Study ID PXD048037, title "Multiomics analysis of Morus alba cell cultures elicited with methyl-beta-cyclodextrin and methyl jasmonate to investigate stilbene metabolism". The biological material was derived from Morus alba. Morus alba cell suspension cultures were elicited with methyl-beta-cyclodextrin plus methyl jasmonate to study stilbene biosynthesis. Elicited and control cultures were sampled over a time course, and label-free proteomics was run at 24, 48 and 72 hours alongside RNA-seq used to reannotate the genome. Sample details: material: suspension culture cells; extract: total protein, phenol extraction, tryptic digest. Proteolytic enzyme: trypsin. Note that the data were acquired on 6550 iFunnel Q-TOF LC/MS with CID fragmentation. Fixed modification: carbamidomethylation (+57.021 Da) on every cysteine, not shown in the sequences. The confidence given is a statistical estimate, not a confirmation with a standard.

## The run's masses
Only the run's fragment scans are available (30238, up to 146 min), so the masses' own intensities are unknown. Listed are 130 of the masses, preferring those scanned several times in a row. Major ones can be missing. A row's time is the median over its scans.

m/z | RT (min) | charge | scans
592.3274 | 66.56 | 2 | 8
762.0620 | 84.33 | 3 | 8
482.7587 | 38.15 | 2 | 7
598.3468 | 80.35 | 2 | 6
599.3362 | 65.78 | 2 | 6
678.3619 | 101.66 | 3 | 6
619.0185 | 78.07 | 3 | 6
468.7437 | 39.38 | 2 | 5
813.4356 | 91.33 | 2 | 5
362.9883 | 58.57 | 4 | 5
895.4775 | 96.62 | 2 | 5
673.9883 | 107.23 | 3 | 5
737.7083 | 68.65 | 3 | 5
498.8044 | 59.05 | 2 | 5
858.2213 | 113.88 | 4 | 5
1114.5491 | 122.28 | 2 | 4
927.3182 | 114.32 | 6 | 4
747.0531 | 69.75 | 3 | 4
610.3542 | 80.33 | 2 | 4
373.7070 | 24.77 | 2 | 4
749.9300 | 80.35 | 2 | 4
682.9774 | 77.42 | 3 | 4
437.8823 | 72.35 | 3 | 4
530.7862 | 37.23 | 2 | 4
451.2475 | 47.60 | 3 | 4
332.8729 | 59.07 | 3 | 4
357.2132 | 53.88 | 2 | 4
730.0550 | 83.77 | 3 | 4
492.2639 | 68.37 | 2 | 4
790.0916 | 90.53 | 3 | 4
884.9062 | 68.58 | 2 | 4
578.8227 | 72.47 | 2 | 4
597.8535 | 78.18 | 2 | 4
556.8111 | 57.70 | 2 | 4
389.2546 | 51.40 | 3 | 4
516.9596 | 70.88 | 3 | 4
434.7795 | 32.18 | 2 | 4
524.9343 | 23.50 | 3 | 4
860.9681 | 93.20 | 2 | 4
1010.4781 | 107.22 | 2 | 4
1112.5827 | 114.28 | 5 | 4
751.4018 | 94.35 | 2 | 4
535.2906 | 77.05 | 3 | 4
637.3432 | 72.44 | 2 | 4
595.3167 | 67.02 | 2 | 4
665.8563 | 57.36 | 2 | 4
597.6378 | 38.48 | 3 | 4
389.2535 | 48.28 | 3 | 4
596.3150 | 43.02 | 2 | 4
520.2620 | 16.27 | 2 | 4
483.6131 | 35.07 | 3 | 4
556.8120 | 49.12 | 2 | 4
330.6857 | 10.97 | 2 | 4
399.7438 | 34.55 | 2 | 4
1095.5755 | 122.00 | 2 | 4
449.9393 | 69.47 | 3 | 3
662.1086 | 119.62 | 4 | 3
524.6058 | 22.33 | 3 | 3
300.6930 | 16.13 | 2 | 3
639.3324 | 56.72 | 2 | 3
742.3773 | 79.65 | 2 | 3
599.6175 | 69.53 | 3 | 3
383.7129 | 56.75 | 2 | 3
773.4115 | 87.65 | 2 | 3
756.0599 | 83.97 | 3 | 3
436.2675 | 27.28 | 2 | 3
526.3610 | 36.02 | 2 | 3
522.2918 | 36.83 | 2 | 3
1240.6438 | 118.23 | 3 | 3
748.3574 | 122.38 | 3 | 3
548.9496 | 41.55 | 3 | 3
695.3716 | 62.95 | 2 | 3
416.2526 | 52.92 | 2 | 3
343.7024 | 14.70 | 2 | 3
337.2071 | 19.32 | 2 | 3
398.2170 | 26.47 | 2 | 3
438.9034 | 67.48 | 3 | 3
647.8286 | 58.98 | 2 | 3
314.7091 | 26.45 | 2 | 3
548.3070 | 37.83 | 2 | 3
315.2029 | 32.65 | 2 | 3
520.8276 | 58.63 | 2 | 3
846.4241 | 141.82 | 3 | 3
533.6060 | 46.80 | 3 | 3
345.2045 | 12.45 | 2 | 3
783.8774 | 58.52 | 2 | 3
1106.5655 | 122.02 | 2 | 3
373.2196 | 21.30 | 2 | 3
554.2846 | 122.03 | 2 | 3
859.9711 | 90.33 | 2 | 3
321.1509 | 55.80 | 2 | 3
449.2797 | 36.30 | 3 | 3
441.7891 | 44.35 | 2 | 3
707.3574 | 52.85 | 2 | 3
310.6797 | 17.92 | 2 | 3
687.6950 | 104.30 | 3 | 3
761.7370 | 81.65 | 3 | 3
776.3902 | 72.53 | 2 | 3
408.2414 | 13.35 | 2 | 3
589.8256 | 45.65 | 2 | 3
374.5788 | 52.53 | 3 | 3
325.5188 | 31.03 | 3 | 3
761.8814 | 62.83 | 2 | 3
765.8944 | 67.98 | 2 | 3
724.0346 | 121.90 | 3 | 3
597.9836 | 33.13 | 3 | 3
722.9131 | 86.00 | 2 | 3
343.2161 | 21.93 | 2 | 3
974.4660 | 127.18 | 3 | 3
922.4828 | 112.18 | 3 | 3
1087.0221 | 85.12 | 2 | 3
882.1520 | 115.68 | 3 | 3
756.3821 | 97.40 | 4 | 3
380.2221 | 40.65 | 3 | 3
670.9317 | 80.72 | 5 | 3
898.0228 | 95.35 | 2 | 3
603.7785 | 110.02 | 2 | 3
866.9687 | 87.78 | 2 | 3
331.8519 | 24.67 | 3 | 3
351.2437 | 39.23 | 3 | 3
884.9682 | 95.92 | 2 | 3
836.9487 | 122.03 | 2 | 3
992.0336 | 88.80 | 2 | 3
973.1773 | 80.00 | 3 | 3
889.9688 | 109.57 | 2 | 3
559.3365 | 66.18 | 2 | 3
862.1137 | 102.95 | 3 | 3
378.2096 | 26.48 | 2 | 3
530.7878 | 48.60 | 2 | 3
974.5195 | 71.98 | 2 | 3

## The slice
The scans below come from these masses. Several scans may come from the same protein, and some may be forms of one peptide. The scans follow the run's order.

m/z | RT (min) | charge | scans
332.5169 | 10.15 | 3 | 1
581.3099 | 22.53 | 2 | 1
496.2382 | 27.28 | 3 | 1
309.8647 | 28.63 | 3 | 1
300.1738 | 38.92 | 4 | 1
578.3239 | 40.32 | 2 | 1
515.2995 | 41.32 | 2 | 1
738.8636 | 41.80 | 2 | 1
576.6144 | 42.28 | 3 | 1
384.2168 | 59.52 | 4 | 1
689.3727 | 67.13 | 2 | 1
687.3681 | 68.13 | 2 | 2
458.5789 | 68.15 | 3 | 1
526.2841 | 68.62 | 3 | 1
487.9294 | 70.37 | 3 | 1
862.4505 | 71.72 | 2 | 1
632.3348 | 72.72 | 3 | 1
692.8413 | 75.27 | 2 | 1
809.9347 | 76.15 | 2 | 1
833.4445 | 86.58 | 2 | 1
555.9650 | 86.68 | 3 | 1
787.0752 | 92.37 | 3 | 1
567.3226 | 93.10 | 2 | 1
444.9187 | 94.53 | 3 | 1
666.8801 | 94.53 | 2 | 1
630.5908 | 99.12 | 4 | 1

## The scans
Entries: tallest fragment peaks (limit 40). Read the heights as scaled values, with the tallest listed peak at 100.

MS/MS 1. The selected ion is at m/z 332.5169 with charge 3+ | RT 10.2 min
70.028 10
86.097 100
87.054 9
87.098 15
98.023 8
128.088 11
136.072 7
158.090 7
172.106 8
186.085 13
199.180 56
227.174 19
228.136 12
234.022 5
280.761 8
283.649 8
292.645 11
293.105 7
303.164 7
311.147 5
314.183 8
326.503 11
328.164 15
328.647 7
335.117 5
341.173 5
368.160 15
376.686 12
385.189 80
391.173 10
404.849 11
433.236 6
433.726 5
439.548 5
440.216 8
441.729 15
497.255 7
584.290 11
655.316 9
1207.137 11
Assigned peaks: [(497.255, "y5"), (584.290, "y6"), (292.645, "y6(2+)"), (655.316, "y7"), (328.164, "y7(2+)"), (385.189, "y8(2+)"), (441.729, "y9(2+)"), (227.174, "b2"), (158.090, "y1-NH3"), (283.649, "y6-H2O(2+)"), (199.180, "a2"), (186.085, "int NA"), (86.097, "L/I immonium"), (87.054, "N immonium")]
Matches:
#1 ILNASGHAGR (very high, 99%)
Protein: Mitochondrial import inner membrane translocase subunit TIM23-1 (L484_013469, W9QE41, Morus notabilis)

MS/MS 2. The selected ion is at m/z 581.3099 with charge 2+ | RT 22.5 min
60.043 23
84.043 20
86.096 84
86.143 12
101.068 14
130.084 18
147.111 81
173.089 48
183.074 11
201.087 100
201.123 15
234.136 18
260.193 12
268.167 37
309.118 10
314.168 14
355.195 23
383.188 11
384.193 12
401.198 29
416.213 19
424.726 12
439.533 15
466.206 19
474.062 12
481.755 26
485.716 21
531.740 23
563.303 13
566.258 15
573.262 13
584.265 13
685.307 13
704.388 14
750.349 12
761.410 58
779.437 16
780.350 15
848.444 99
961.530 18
Assigned peaks: [(147.111, "y1"), (260.193, "y2"), (704.388, "y7"), (761.410, "y8"), (848.444, "y9"), (424.726, "y9(2+)"), (961.530, "y10"), (201.087, "b2"), (314.168, "b3"), (401.198, "b4"), (130.084, "y1-NH3"), (416.213, "y9-NH3(2+)"), (183.074, "b2-H2O"), (383.188, "b4-H2O"), (584.265, "b7-H2O"), (685.307, "b8-H2O"), (173.089, "a2"), (201.123, "int IS"), (60.043, "S immonium"), (84.043, "E-H2O immonium"), (86.096, "L/I immonium")]
Matches:
#1 EAISGGSTQAIK (very high, 99%)
Protein: Stromal 70 kDa heat shock-related protein (L484_002330, W9R0D5, Morus notabilis)

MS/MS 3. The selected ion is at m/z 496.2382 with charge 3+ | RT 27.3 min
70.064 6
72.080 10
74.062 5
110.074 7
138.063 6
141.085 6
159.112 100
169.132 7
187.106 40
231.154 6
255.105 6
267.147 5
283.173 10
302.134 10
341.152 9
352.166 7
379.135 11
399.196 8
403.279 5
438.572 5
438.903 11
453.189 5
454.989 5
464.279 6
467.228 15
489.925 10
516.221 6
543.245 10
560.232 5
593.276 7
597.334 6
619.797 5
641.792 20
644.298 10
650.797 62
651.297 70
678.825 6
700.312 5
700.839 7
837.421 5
Assigned peaks: [(399.196, "y3"), (543.245, "y5"), (644.298, "y6"), (593.276, "y11(2+)"), (650.797, "y12(2+)"), (187.106, "b2"), (302.134, "b3"), (641.792, "y12-H2O(2+)"), (159.112, "a2"), (72.080, "V immonium"), (110.074, "H immonium"), (651.297, "y12(2+) iso1")]
Matches:
#1 SVDGSHFLTGSHDK (high, 90%)
Protein: Eukaryotic translation initiation factor 3 subunit I (L484_004610, W9SJS4, Morus notabilis)

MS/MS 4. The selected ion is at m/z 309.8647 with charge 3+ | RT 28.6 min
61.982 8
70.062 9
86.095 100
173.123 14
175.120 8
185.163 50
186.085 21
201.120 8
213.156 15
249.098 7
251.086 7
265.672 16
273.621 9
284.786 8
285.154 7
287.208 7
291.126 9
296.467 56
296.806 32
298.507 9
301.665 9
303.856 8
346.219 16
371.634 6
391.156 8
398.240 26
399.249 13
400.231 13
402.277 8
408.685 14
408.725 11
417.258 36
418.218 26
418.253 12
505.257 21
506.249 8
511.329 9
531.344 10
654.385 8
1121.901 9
Assigned peaks: [(175.120, "y1"), (346.219, "y2"), (417.258, "y3"), (265.672, "y4(2+)"), (213.156, "b2"), (398.240, "b4"), (511.329, "b5"), (399.249, "y3-H2O"), (400.231, "y3-NH3"), (185.163, "a2"), (303.856, "prec-H2O(3+)"), (285.154, "int VGQ"), (86.095, "L/I immonium")]
Matches:
#1 LVGQIAK[+43.0058]R (high, 90%)
Protein: Stromal 70 kDa heat shock-related protein (L484_002330, W9R0D5, Morus notabilis)

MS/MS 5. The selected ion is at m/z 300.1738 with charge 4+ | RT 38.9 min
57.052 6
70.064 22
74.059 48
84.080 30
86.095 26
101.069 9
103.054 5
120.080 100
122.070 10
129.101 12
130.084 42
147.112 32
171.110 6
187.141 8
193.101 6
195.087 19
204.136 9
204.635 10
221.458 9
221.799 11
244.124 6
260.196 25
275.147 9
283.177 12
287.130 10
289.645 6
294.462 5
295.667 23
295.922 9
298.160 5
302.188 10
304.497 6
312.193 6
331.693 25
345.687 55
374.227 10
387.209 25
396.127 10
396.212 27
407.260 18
Assigned peaks: [(147.112, "y1"), (74.059, "y1(2+)"), (260.196, "y2"), (407.260, "y3"), (204.136, "y3(2+)"), (195.087, "b2"), (193.101, "b5(3+)"), (345.687, "b6(2+)"), (396.212, "b7(2+)"), (129.101, "y1-H2O"), (130.084, "y1-NH3"), (387.209, "b7-H2O(2+)"), (295.667, "prec-H2O(4+)"), (295.922, "prec-NH3(4+)"), (312.193, "int PLT"), (70.064, "P immonium"), (84.080, "K-NH3 immonium"), (86.095, "L/I immonium"), (120.080, "F immonium")]
Matches:
#1 GHERPLTFLK (very high, 99%)
Protein: Eukaryotic translation initiation factor 3 subunit I (L484_004610, W9SJS4, Morus notabilis)

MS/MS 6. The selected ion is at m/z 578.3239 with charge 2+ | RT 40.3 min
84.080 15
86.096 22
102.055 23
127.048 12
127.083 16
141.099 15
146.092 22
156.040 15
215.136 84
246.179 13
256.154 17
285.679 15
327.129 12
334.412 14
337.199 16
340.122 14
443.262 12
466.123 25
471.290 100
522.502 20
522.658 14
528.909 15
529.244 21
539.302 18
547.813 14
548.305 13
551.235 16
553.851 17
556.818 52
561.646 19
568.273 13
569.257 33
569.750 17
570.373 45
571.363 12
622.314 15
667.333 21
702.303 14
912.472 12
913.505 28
Assigned peaks: [(246.179, "y2"), (471.290, "y5"), (285.679, "y6(2+)"), (913.505, "y9"), (568.273, "b5-H2O"), (569.257, "b5-NH3"), (667.333, "b6-H2O"), (102.055, "a1"), (215.136, "a2"), (84.080, "K-NH3 immonium"), (86.096, "L/I immonium")]
Matches:
#1 ELGDK[+43.0058]VPGAVK (low, 40%)
Protein: Stromal 70 kDa heat shock-related protein (L484_002330, W9R0D5, Morus notabilis), if the peptide is right

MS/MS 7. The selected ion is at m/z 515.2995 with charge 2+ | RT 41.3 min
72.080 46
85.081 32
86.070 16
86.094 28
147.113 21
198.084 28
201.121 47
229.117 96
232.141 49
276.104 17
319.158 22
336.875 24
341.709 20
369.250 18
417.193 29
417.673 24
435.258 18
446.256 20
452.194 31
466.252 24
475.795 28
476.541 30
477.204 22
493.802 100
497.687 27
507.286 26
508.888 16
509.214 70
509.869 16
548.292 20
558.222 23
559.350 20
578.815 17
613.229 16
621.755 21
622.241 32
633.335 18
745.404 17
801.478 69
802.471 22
Assigned peaks: [(147.113, "y1"), (446.256, "y4"), (559.350, "y5"), (801.478, "y7"), (229.117, "b2"), (201.121, "a2"), (72.080, "V immonium"), (86.094, "L/I immonium")]
Matches:
#1 VEAK[+43.0058]LGELK (high, 90%)
Protein: Stromal 70 kDa heat shock-related protein (L484_002330, W9R0D5, Morus notabilis)

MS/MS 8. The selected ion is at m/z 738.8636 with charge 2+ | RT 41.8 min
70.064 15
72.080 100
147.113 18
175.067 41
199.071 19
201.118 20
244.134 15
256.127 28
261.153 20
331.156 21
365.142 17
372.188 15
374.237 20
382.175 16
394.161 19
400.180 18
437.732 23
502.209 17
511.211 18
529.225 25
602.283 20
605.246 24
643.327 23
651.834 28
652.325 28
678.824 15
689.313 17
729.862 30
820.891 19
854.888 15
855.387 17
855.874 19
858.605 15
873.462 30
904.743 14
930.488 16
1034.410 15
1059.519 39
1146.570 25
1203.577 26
Assigned peaks: [(147.113, "y1"), (261.153, "y2"), (374.237, "y3"), (873.462, "y8"), (930.488, "y9"), (1059.519, "y10"), (1146.570, "y11"), (1203.577, "y12"), (602.283, "y12(2+)"), (651.834, "y13(2+)"), (175.067, "b2"), (331.156, "b4"), (643.327, "y13-NH3(2+)"), (256.127, "b3-H2O"), (400.180, "b5-H2O"), (529.225, "b6-H2O"), (729.862, "prec-H2O(2+)"), (70.064, "P immonium"), (72.080, "V immonium")]
Matches:
#1 SSVGSEGPSLSDINK (very high, 99%)
Protein: GBF-interacting protein 1 N-terminal domain-containing protein (L484_014864, W9S203, Morus notabilis)

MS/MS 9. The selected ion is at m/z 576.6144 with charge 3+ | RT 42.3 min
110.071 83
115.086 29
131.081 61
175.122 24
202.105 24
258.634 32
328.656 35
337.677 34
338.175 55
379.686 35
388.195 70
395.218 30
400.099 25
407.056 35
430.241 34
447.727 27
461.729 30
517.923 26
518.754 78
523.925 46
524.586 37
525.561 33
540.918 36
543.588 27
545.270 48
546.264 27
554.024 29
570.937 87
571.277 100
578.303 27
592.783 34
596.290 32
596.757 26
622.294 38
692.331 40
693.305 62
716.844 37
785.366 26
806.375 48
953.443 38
Assigned peaks: [(175.122, "y1"), (430.241, "y4"), (545.270, "y5"), (692.331, "y6"), (806.375, "y7"), (953.443, "y8"), (596.290, "y10(2+)"), (716.844, "y12(2+)"), (785.366, "y13(2+)"), (523.925, "y13(3+)"), (337.677, "b6(2+)"), (388.195, "b7(2+)"), (461.729, "b8(2+)"), (518.754, "b9(2+)"), (693.305, "b12(2+)"), (379.686, "b7-NH3(2+)"), (131.081, "a2"), (570.937, "prec-NH3(3+)"), (110.071, "H immonium"), (571.277, "prec-NH3(3+) iso1")]
Matches:
#1 TGHQLHTFNFDSPAR (very high, 99%)
Protein: Eukaryotic translation initiation factor 3 subunit I (L484_004610, W9SJS4, Morus notabilis)

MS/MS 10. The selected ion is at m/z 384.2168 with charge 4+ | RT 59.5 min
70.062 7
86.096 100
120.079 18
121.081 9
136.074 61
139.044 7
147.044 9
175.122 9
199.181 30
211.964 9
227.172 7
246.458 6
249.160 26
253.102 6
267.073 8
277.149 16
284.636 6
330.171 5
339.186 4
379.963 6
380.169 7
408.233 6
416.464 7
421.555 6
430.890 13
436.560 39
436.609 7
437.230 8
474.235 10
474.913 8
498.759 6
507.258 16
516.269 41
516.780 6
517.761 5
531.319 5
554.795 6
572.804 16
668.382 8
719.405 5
Assigned peaks: [(175.122, "y1"), (531.319, "y4"), (668.382, "y5"), (408.233, "y6(2+)"), (516.269, "y8(2+)"), (572.804, "y9(2+)"), (436.560, "y10(3+)"), (227.172, "b2"), (719.405, "b6"), (507.258, "y8-H2O(2+)"), (199.181, "a2"), (379.963, "prec-NH3(4+)"), (86.096, "L/I immonium"), (120.079, "F immonium"), (136.074, "Y immonium")]
Matches:
#1 LLYLDTFHEVKR (very high, 99%)
Protein: GBF-interacting protein 1 N-terminal domain-containing protein (L484_014864, W9S203, Morus notabilis)

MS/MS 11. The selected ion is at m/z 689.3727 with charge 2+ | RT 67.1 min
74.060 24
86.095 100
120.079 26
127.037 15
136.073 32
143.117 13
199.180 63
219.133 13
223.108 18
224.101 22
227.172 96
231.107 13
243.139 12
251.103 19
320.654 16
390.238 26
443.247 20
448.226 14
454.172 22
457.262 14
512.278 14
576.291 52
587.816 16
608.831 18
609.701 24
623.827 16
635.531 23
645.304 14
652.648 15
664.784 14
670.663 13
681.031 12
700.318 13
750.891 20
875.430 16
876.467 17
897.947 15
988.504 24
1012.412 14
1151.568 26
Assigned peaks: [(512.278, "y4"), (875.430, "y7"), (988.504, "y8"), (1151.568, "y9"), (576.291, "y9(2+)"), (227.172, "b2"), (390.238, "b3"), (623.827, "y10-H2O(2+)"), (199.180, "a2"), (74.060, "T immonium"), (86.095, "L/I immonium"), (120.079, "F immonium"), (136.073, "Y immonium")]
Matches:
#1 LLYLDTFHEVK (high, 90%)
Protein: GBF-interacting protein 1 N-terminal domain-containing protein (L484_014864, W9S203, Morus notabilis)

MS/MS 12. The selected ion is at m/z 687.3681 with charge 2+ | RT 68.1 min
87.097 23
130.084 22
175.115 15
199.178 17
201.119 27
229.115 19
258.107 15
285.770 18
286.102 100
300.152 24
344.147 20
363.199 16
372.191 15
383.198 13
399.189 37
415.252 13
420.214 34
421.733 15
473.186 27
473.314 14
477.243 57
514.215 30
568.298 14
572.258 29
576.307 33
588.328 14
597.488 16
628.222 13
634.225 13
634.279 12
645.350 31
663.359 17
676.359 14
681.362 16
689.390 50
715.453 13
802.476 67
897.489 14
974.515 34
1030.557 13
Assigned peaks: [(363.199, "y3"), (420.214, "y4"), (477.243, "y5"), (576.307, "y6"), (689.390, "y7"), (802.476, "y8"), (229.115, "b2"), (344.147, "b3"), (473.186, "b4"), (572.258, "b5"), (897.489, "b8")]
Matches:
#1 DLDEVILVGGSTR (very high, 99%)
Protein: Stromal 70 kDa heat shock-related protein (L484_002330, W9R0D5, Morus notabilis)

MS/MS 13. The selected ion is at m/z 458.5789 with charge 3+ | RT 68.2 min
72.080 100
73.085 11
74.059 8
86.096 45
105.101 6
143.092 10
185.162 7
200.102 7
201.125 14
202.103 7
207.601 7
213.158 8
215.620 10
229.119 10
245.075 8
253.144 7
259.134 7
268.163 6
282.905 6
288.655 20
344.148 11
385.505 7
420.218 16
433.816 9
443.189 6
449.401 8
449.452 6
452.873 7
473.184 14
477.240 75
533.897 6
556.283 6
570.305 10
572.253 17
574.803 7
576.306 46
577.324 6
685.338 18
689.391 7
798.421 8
Same neutral mass as scan 12, in a different charge state and at about the same time. Shared peaks include that scan's b2, b3, b4, b5, y4, y5, y6 and y7.
Assigned peaks: [(420.218, "y4"), (477.240, "y5"), (576.306, "y6"), (288.655, "y6(2+)"), (689.391, "y7"), (229.119, "b2"), (344.148, "b3"), (473.184, "b4"), (572.253, "b5"), (685.338, "b6"), (798.421, "b7"), (202.103, "y4-NH3(2+)"), (201.125, "a2"), (185.162, "int VI-CO"), (213.158, "int VI"), (245.075, "int DE"), (72.080, "V immonium"), (74.059, "T immonium"), (86.096, "L/I immonium"), (73.085, "V immonium iso1")]
Matches:
#1 DLDEVILVGGSTR (very high, 99%)
Protein: Stromal 70 kDa heat shock-related protein (L484_002330, W9R0D5, Morus notabilis)

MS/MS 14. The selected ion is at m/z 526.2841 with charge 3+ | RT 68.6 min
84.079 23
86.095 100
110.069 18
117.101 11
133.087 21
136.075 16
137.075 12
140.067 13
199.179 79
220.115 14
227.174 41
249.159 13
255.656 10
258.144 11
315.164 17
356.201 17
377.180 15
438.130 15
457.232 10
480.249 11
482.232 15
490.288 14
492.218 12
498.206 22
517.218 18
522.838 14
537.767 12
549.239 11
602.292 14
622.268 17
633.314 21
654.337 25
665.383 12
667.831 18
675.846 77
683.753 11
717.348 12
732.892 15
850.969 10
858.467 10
Assigned peaks: [(356.201, "y5(2+)"), (858.467, "y6"), (480.249, "y7(2+)"), (537.767, "y8(2+)"), (675.846, "y10(2+)"), (227.174, "b2"), (199.179, "a2"), (86.095, "L/I immonium"), (110.069, "H immonium"), (136.075, "Y immonium")]
Matches:
#1 LLYLDTFHEVK[+43.0058]R (very low, 30%)
Protein: GBF-interacting protein 1 N-terminal domain-containing protein (L484_014864, W9S203, Morus notabilis), if the peptide is right

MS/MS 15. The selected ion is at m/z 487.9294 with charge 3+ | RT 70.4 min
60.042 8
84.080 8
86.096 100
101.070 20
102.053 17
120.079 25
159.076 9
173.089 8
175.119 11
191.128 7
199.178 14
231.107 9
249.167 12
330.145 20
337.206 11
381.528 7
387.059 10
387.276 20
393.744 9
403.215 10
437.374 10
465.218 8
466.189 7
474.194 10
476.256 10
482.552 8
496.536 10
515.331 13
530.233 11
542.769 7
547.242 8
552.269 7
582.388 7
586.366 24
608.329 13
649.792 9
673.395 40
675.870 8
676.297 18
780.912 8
Assigned peaks: [(175.119, "y1"), (387.276, "y3"), (515.331, "y4"), (586.366, "y5"), (673.395, "y6"), (337.206, "y6(2+)"), (393.744, "y7(2+)"), (547.242, "b5"), (676.297, "b6"), (330.145, "b3-NH3"), (530.233, "b5-NH3"), (101.070, "a1"), (159.076, "int SA"), (86.096, "L/I immonium"), (120.079, "F immonium")]
Matches:
#1 QFAAEEISAQVLR (very high, 99%)
Protein: Stromal 70 kDa heat shock-related protein (L484_002330, W9R0D5, Morus notabilis)

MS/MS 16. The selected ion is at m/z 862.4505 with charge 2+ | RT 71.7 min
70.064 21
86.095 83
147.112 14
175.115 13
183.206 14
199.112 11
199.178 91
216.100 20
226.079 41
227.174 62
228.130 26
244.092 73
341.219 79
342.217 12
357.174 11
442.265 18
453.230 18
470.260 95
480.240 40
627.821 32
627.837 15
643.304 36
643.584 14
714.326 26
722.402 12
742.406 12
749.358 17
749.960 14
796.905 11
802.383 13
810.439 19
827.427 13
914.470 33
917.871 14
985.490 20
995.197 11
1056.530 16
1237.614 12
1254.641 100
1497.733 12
Assigned peaks: [(147.112, "y1"), (480.240, "y4"), (643.304, "y5"), (827.427, "y7"), (914.470, "y8"), (985.490, "y9"), (1056.530, "y10"), (1254.641, "y12"), (627.821, "y12(2+)"), (1497.733, "y14"), (749.358, "y14(2+)"), (227.174, "b2"), (341.219, "b3"), (470.260, "b4"), (810.439, "b8"), (1237.614, "y12-NH3"), (796.905, "y15-H2O(2+)"), (453.230, "b4-NH3"), (199.178, "a2"), (442.265, "a4"), (244.092, "int NE"), (357.174, "int INE"), (70.064, "P immonium"), (86.095, "L/I immonium")]
Matches:
#1 IINEPTAASLAYGFEK (very high, 99%)
Protein: Stromal 70 kDa heat shock-related protein (L484_002330, W9R0D5, Morus notabilis)

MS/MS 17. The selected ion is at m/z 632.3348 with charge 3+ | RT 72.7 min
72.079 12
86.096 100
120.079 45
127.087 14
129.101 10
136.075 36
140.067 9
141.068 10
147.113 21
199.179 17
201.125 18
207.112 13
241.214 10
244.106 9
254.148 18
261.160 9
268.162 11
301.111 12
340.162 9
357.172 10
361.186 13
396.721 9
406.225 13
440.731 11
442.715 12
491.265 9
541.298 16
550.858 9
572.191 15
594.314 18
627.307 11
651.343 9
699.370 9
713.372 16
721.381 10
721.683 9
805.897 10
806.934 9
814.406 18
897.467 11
Assigned peaks: [(147.113, "y1"), (594.314, "y4"), (651.343, "y5"), (814.406, "y6"), (713.372, "y13(2+)"), (897.467, "b9"), (129.101, "y1-H2O"), (721.381, "b7-H2O"), (199.179, "a2"), (201.125, "int SL"), (541.298, "int PTAASL"), (86.096, "L/I immonium"), (120.079, "F immonium"), (136.075, "Y immonium")]
Matches:
#1 IINEPTAASLAYGFEK[+43.0058]K (very low, 35%)
Protein: Stromal 70 kDa heat shock-related protein (L484_002330, W9R0D5, Morus notabilis), if the peptide is right

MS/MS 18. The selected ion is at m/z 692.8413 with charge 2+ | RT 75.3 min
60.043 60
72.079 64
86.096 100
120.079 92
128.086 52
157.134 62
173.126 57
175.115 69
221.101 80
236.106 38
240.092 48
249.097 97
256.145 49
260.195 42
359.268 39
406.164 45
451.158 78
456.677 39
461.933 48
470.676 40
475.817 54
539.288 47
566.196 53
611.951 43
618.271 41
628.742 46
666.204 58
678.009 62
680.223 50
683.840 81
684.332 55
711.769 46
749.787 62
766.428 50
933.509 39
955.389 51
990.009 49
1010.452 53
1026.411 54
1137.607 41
Assigned peaks: [(260.195, "y2"), (359.268, "y3"), (249.097, "b2"), (451.158, "b4"), (955.389, "b8"), (1026.411, "b9"), (221.101, "a2"), (683.840, "prec-H2O(2+)"), (684.332, "prec-NH3(2+)"), (60.043, "S immonium"), (72.079, "V immonium"), (86.096, "L/I immonium"), (120.079, "F immonium")]
Matches:
#1 [-17.0265]-QHSDDEIFAVLK (high, 90%)
Protein: GBF-interacting protein 1 N-terminal domain-containing protein (L484_014864, W9S203, Morus notabilis)

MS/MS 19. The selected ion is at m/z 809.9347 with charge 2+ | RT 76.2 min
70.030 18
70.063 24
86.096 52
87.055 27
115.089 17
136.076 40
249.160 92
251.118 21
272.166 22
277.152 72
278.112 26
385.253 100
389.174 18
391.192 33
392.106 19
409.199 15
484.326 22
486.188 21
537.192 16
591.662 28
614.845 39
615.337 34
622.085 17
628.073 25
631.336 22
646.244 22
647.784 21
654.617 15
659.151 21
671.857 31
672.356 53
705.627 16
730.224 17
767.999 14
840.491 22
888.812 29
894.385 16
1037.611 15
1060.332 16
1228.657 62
Assigned peaks: [(385.253, "y3"), (484.326, "y4"), (840.491, "y7"), (1228.657, "y10"), (614.845, "y10(2+)"), (671.857, "y11(2+)"), (277.152, "b2"), (391.192, "b3"), (894.385, "b7"), (249.160, "a2"), (278.112, "int YN"), (70.063, "P immonium"), (86.096, "L/I immonium"), (87.055, "N immonium"), (136.076, "Y immonium")]
Matches:
#1 LYNPYQDLQVPIR (very high, 99%)
Protein: Mitochondrial import inner membrane translocase subunit TIM23-1 (L484_013469, W9QE41, Morus notabilis)

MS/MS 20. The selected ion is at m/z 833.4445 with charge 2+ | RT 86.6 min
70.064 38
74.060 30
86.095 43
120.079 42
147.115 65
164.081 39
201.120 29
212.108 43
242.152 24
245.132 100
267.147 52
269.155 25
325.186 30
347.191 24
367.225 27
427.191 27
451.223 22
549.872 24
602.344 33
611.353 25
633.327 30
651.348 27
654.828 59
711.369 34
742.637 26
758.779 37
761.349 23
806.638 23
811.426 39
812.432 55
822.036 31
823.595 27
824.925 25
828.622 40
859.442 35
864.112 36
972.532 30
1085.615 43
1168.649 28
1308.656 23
Assigned peaks: [(147.115, "y1"), (602.344, "y6"), (859.442, "y8"), (972.532, "y9"), (1085.615, "y10"), (267.147, "a2"), (824.925, "prec-NH3(2+)"), (86.095, "L/I immonium"), (120.079, "F immonium")]
Matches:
#1 FFDK[+43.0058]ILQEEIGGVK (very low, 35%)
Protein: Eukaryotic translation initiation factor 3 subunit I (L484_004610, W9SJS4, Morus notabilis), if the peptide is right

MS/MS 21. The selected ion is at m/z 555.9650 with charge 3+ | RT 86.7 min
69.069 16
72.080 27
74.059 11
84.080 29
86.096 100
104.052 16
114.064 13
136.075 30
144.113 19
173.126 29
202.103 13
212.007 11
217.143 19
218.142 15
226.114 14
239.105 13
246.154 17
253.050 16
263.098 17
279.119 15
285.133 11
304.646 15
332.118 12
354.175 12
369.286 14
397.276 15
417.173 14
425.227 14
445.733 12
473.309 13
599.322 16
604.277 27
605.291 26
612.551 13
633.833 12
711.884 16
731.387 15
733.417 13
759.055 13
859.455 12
Assigned peaks: [(74.059, "y1(2+)"), (473.309, "y5"), (731.387, "y7"), (859.455, "y8"), (72.080, "V immonium"), (84.080, "K-NH3 immonium"), (86.096, "L/I immonium")]
Matches:
#1 FFDK[+43.0058]ILQEEIGGVK (very low, 25%)
#2 [+43.0058]-FFDKILQEEIGGVK (very low, 10%)
Protein: Eukaryotic translation initiation factor 3 subunit I (L484_004610, W9SJS4, Morus notabilis), if the peptide is right

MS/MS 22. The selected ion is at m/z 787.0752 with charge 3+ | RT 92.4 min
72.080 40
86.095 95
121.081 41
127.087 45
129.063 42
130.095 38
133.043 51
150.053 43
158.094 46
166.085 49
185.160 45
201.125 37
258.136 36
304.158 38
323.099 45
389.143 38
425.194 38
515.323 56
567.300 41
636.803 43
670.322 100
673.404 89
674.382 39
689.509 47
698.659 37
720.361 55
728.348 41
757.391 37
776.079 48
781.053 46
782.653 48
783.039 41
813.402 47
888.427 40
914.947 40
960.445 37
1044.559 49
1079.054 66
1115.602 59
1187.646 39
Assigned peaks: [(515.323, "y4"), (673.404, "y6"), (1044.559, "y9"), (1115.602, "y10"), (389.143, "b3"), (670.322, "b6"), (158.094, "y1-NH3"), (201.125, "a2"), (781.053, "prec-H2O(3+)"), (72.080, "V immonium"), (86.095, "L/I immonium"), (133.043, "C(cam) immonium")]
Matches:
#1 LDCPAIGK[+43.0058]QFAAEEISAQVLR (low, 40%)
Protein: Stromal 70 kDa heat shock-related protein (L484_002330, W9R0D5, Morus notabilis), if the peptide is right

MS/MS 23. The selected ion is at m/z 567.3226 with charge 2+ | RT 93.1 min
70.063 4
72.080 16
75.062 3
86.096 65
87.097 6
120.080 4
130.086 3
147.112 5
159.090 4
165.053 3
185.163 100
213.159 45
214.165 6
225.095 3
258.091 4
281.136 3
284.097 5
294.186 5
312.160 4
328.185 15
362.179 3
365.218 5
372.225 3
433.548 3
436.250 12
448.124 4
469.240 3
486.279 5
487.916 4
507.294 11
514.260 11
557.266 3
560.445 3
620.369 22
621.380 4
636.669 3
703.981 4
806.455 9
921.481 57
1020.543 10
Assigned peaks: [(147.112, "y1"), (294.186, "y2"), (365.218, "y3"), (436.250, "y4"), (507.294, "y5"), (620.369, "y6"), (806.455, "y7"), (921.481, "y8"), (1020.543, "y9"), (213.159, "b2"), (328.185, "b3"), (514.260, "b4"), (130.086, "y1-NH3"), (185.163, "a2"), (72.080, "V immonium"), (86.096, "L/I immonium"), (120.080, "F immonium"), (159.090, "W immonium"), (214.165, "b2 iso1")]
Matches:
#1 IVDWLAAAFK (very high, 99%)
Protein: Stromal 70 kDa heat shock-related protein (L484_002330, W9R0D5, Morus notabilis)

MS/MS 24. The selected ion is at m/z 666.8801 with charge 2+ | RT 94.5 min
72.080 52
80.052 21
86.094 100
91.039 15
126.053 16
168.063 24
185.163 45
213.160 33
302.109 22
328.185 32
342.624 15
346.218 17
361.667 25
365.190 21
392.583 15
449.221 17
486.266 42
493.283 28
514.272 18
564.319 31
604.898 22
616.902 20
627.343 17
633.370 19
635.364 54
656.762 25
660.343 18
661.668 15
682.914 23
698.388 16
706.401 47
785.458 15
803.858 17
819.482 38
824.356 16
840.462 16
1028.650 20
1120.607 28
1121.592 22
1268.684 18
Relative to scan 23, this peptide measures about 199.12 Da heavier. Recurring here: that scan's b2, b3 and b4. Shifted by that mass: that scan's y1 to 346.218 (y2 here), y3 to 564.319 (y4 here), y4 to 635.364 (y5 here), y5 to 706.401 (y6 here), y6 to 819.482 (y7 here).
Assigned peaks: [(346.218, "y2"), (493.283, "y3"), (564.319, "y4"), (635.364, "y5"), (706.401, "y6"), (819.482, "y7"), (1120.607, "y9"), (213.160, "b2"), (328.185, "b3"), (514.272, "b4"), (627.343, "b5"), (698.388, "b6"), (840.462, "b8"), (185.163, "a2"), (72.080, "V immonium"), (86.094, "L/I immonium")]
Matches:
#1 IVDWLAAAFK[+43.0058]R (high, 90%)
Protein: Stromal 70 kDa heat shock-related protein (L484_002330, W9R0D5, Morus notabilis)

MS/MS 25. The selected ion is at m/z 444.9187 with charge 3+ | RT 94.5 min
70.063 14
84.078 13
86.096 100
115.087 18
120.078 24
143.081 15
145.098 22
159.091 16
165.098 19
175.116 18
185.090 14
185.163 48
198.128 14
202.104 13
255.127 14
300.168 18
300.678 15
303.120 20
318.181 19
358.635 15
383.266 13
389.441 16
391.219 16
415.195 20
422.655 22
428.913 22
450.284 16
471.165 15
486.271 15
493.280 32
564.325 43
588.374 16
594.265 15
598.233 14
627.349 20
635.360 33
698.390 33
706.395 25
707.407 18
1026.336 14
The same neutral mass as scan 24, in a different charge state and at about the same time. Recurring here: scan 24's b5, b6, y3, y4, y5 and y6.
Assigned peaks: [(175.116, "y1"), (493.280, "y3"), (564.325, "y4"), (635.360, "y5"), (318.181, "y5(2+)"), (706.395, "y6"), (627.349, "b5"), (698.390, "b6"), (165.098, "y2-NH3(2+)"), (185.163, "a2"), (115.087, "int AA-CO"), (143.081, "int AA"), (300.168, "int WL"), (415.195, "int DWL"), (86.096, "L/I immonium"), (120.078, "F immonium"), (159.091, "W immonium")]
Matches:
#1 IVDWLAAAFK[+43.0058]R (high, 90%)
Protein: Stromal 70 kDa heat shock-related protein (L484_002330, W9R0D5, Morus notabilis)

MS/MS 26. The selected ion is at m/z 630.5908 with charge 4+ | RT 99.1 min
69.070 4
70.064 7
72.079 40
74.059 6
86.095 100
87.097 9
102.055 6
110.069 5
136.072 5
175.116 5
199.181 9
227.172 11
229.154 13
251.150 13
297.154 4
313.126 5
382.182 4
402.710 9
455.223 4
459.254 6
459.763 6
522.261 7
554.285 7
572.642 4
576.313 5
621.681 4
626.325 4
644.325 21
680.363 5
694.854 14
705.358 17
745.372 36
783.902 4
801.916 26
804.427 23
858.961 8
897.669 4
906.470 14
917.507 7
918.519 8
Assigned peaks: [(175.116, "y1"), (906.470, "y8"), (522.261, "y9(2+)"), (644.325, "y11(2+)"), (694.854, "y12(2+)"), (745.372, "y13(2+)"), (801.916, "y14(2+)"), (572.642, "y15(3+)"), (251.150, "b2"), (576.313, "b5"), (705.358, "b6"), (804.427, "b7"), (402.710, "b7(2+)"), (917.507, "b8"), (459.254, "b8(2+)"), (626.325, "prec-NH3(4+)"), (70.064, "P immonium"), (72.079, "V immonium"), (74.059, "T immonium"), (86.095, "L/I immonium"), (102.055, "E immonium"), (110.069, "H immonium"), (87.097, "L/I immonium iso1")]
Matches:
#1 HIPDLEVLITTPFHPAYVTAER (very high, 99%)
Protein: Formate dehydrogenase, mitochondrial (L484_008428, W9SX88, Morus notabilis)

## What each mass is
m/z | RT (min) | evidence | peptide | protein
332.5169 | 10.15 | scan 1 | ILNASGHAGR | Mitochondrial import inner membrane translocase subunit TIM23-1 (W9QE41)
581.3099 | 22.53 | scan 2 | EAISGGSTQAIK | Stromal 70 kDa heat shock-related protein (W9R0D5)
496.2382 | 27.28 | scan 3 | SVDGSHFLTGSHDK | Eukaryotic translation initiation factor 3 subunit I (W9SJS4)
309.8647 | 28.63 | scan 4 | LVGQIAK[+43.0058]R | Stromal 70 kDa heat shock-related protein (W9R0D5)
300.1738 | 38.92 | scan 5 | GHERPLTFLK | Eukaryotic translation initiation factor 3 subunit I (W9SJS4)
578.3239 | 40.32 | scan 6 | ELGDK[+43.0058]VPGAVK (only a guess) | Stromal 70 kDa heat shock-related protein (W9R0D5), if the peptide is right
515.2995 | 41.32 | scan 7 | VEAK[+43.0058]LGELK | Stromal 70 kDa heat shock-related protein (W9R0D5)
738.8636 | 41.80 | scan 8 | SSVGSEGPSLSDINK | GBF-interacting protein 1 N-terminal domain-containing protein (W9S203)
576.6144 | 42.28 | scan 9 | TGHQLHTFNFDSPAR | Eukaryotic translation initiation factor 3 subunit I (W9SJS4)
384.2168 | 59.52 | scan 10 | LLYLDTFHEVKR | GBF-interacting protein 1 N-terminal domain-containing protein (W9S203)
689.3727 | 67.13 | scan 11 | LLYLDTFHEVK | GBF-interacting protein 1 N-terminal domain-containing protein (W9S203)
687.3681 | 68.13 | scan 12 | DLDEVILVGGSTR | Stromal 70 kDa heat shock-related protein (W9R0D5)
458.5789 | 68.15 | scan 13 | DLDEVILVGGSTR | Stromal 70 kDa heat shock-related protein (W9R0D5)
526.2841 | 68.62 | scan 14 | LLYLDTFHEVK[+43.0058]R (only a guess) | GBF-interacting protein 1 N-terminal domain-containing protein (W9S203), if the peptide is right
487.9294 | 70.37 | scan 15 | QFAAEEISAQVLR | Stromal 70 kDa heat shock-related protein (W9R0D5)
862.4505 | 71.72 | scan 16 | IINEPTAASLAYGFEK | Stromal 70 kDa heat shock-related protein (W9R0D5)
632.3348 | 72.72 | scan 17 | IINEPTAASLAYGFEK[+43.0058]K (only a guess) | Stromal 70 kDa heat shock-related protein (W9R0D5), if the peptide is right
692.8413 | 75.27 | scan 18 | [-17.0265]-QHSDDEIFAVLK | GBF-interacting protein 1 N-terminal domain-containing protein (W9S203)
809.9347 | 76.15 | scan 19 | LYNPYQDLQVPIR | Mitochondrial import inner membrane translocase subunit TIM23-1 (W9QE41)
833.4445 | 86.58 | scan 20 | FFDK[+43.0058]ILQEEIGGVK (only a guess) | Eukaryotic translation initiation factor 3 subunit I (W9SJS4), if the peptide is right
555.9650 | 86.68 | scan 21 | FFDK[+43.0058]ILQEEIGGVK (only a guess) | Eukaryotic translation initiation factor 3 subunit I (W9SJS4), if the peptide is right
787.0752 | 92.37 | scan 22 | LDCPAIGK[+43.0058]QFAAEEISAQVLR (only a guess) | Stromal 70 kDa heat shock-related protein (W9R0D5), if the peptide is right
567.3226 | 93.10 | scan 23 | IVDWLAAAFK | Stromal 70 kDa heat shock-related protein (W9R0D5)
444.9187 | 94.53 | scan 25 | IVDWLAAAFK[+43.0058]R | Stromal 70 kDa heat shock-related protein (W9R0D5)
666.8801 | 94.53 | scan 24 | IVDWLAAAFK[+43.0058]R | Stromal 70 kDa heat shock-related protein (W9R0D5)
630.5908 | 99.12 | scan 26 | HIPDLEVLITTPFHPAYVTAER | Formate dehydrogenase, mitochondrial (W9SX88)

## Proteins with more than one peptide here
- Scans 1 and 19: 2 peptides of Mitochondrial import inner membrane translocase subunit TIM23-1 (L484_013469, W9QE41, Morus notabilis). These scans cover residues 21-33 and 101-110 of its 189 residues.
- Scans 2, 4, 7, 12, 13, 15, 16, 23, 24 and 25: 8 peptides of Stromal 70 kDa heat shock-related protein (L484_002330, W9R0D5, Morus notabilis). These scans cover residues 114-121, 174-186, 233-248, 296-306, 393-405 and 625-645 of its 707 residues. Scans 6, 17 and 22 may belong here too.
- Scans 3, 5 and 9: 3 peptides of Eukaryotic translation initiation factor 3 subunit I (L484_004610, W9SJS4, Morus notabilis). These scans cover residues 111-120, 186-200 and 303-316 of its 429 residues. Scans 20 and 21 may belong here too.
- Scans 8, 10, 11 and 18: 4 peptides of GBF-interacting protein 1 N-terminal domain-containing protein (L484_014864, W9S203, Morus notabilis). These scans cover residues 30-41, 54-65 and 177-191 of its 731 residues. Scan 14 may belong here too.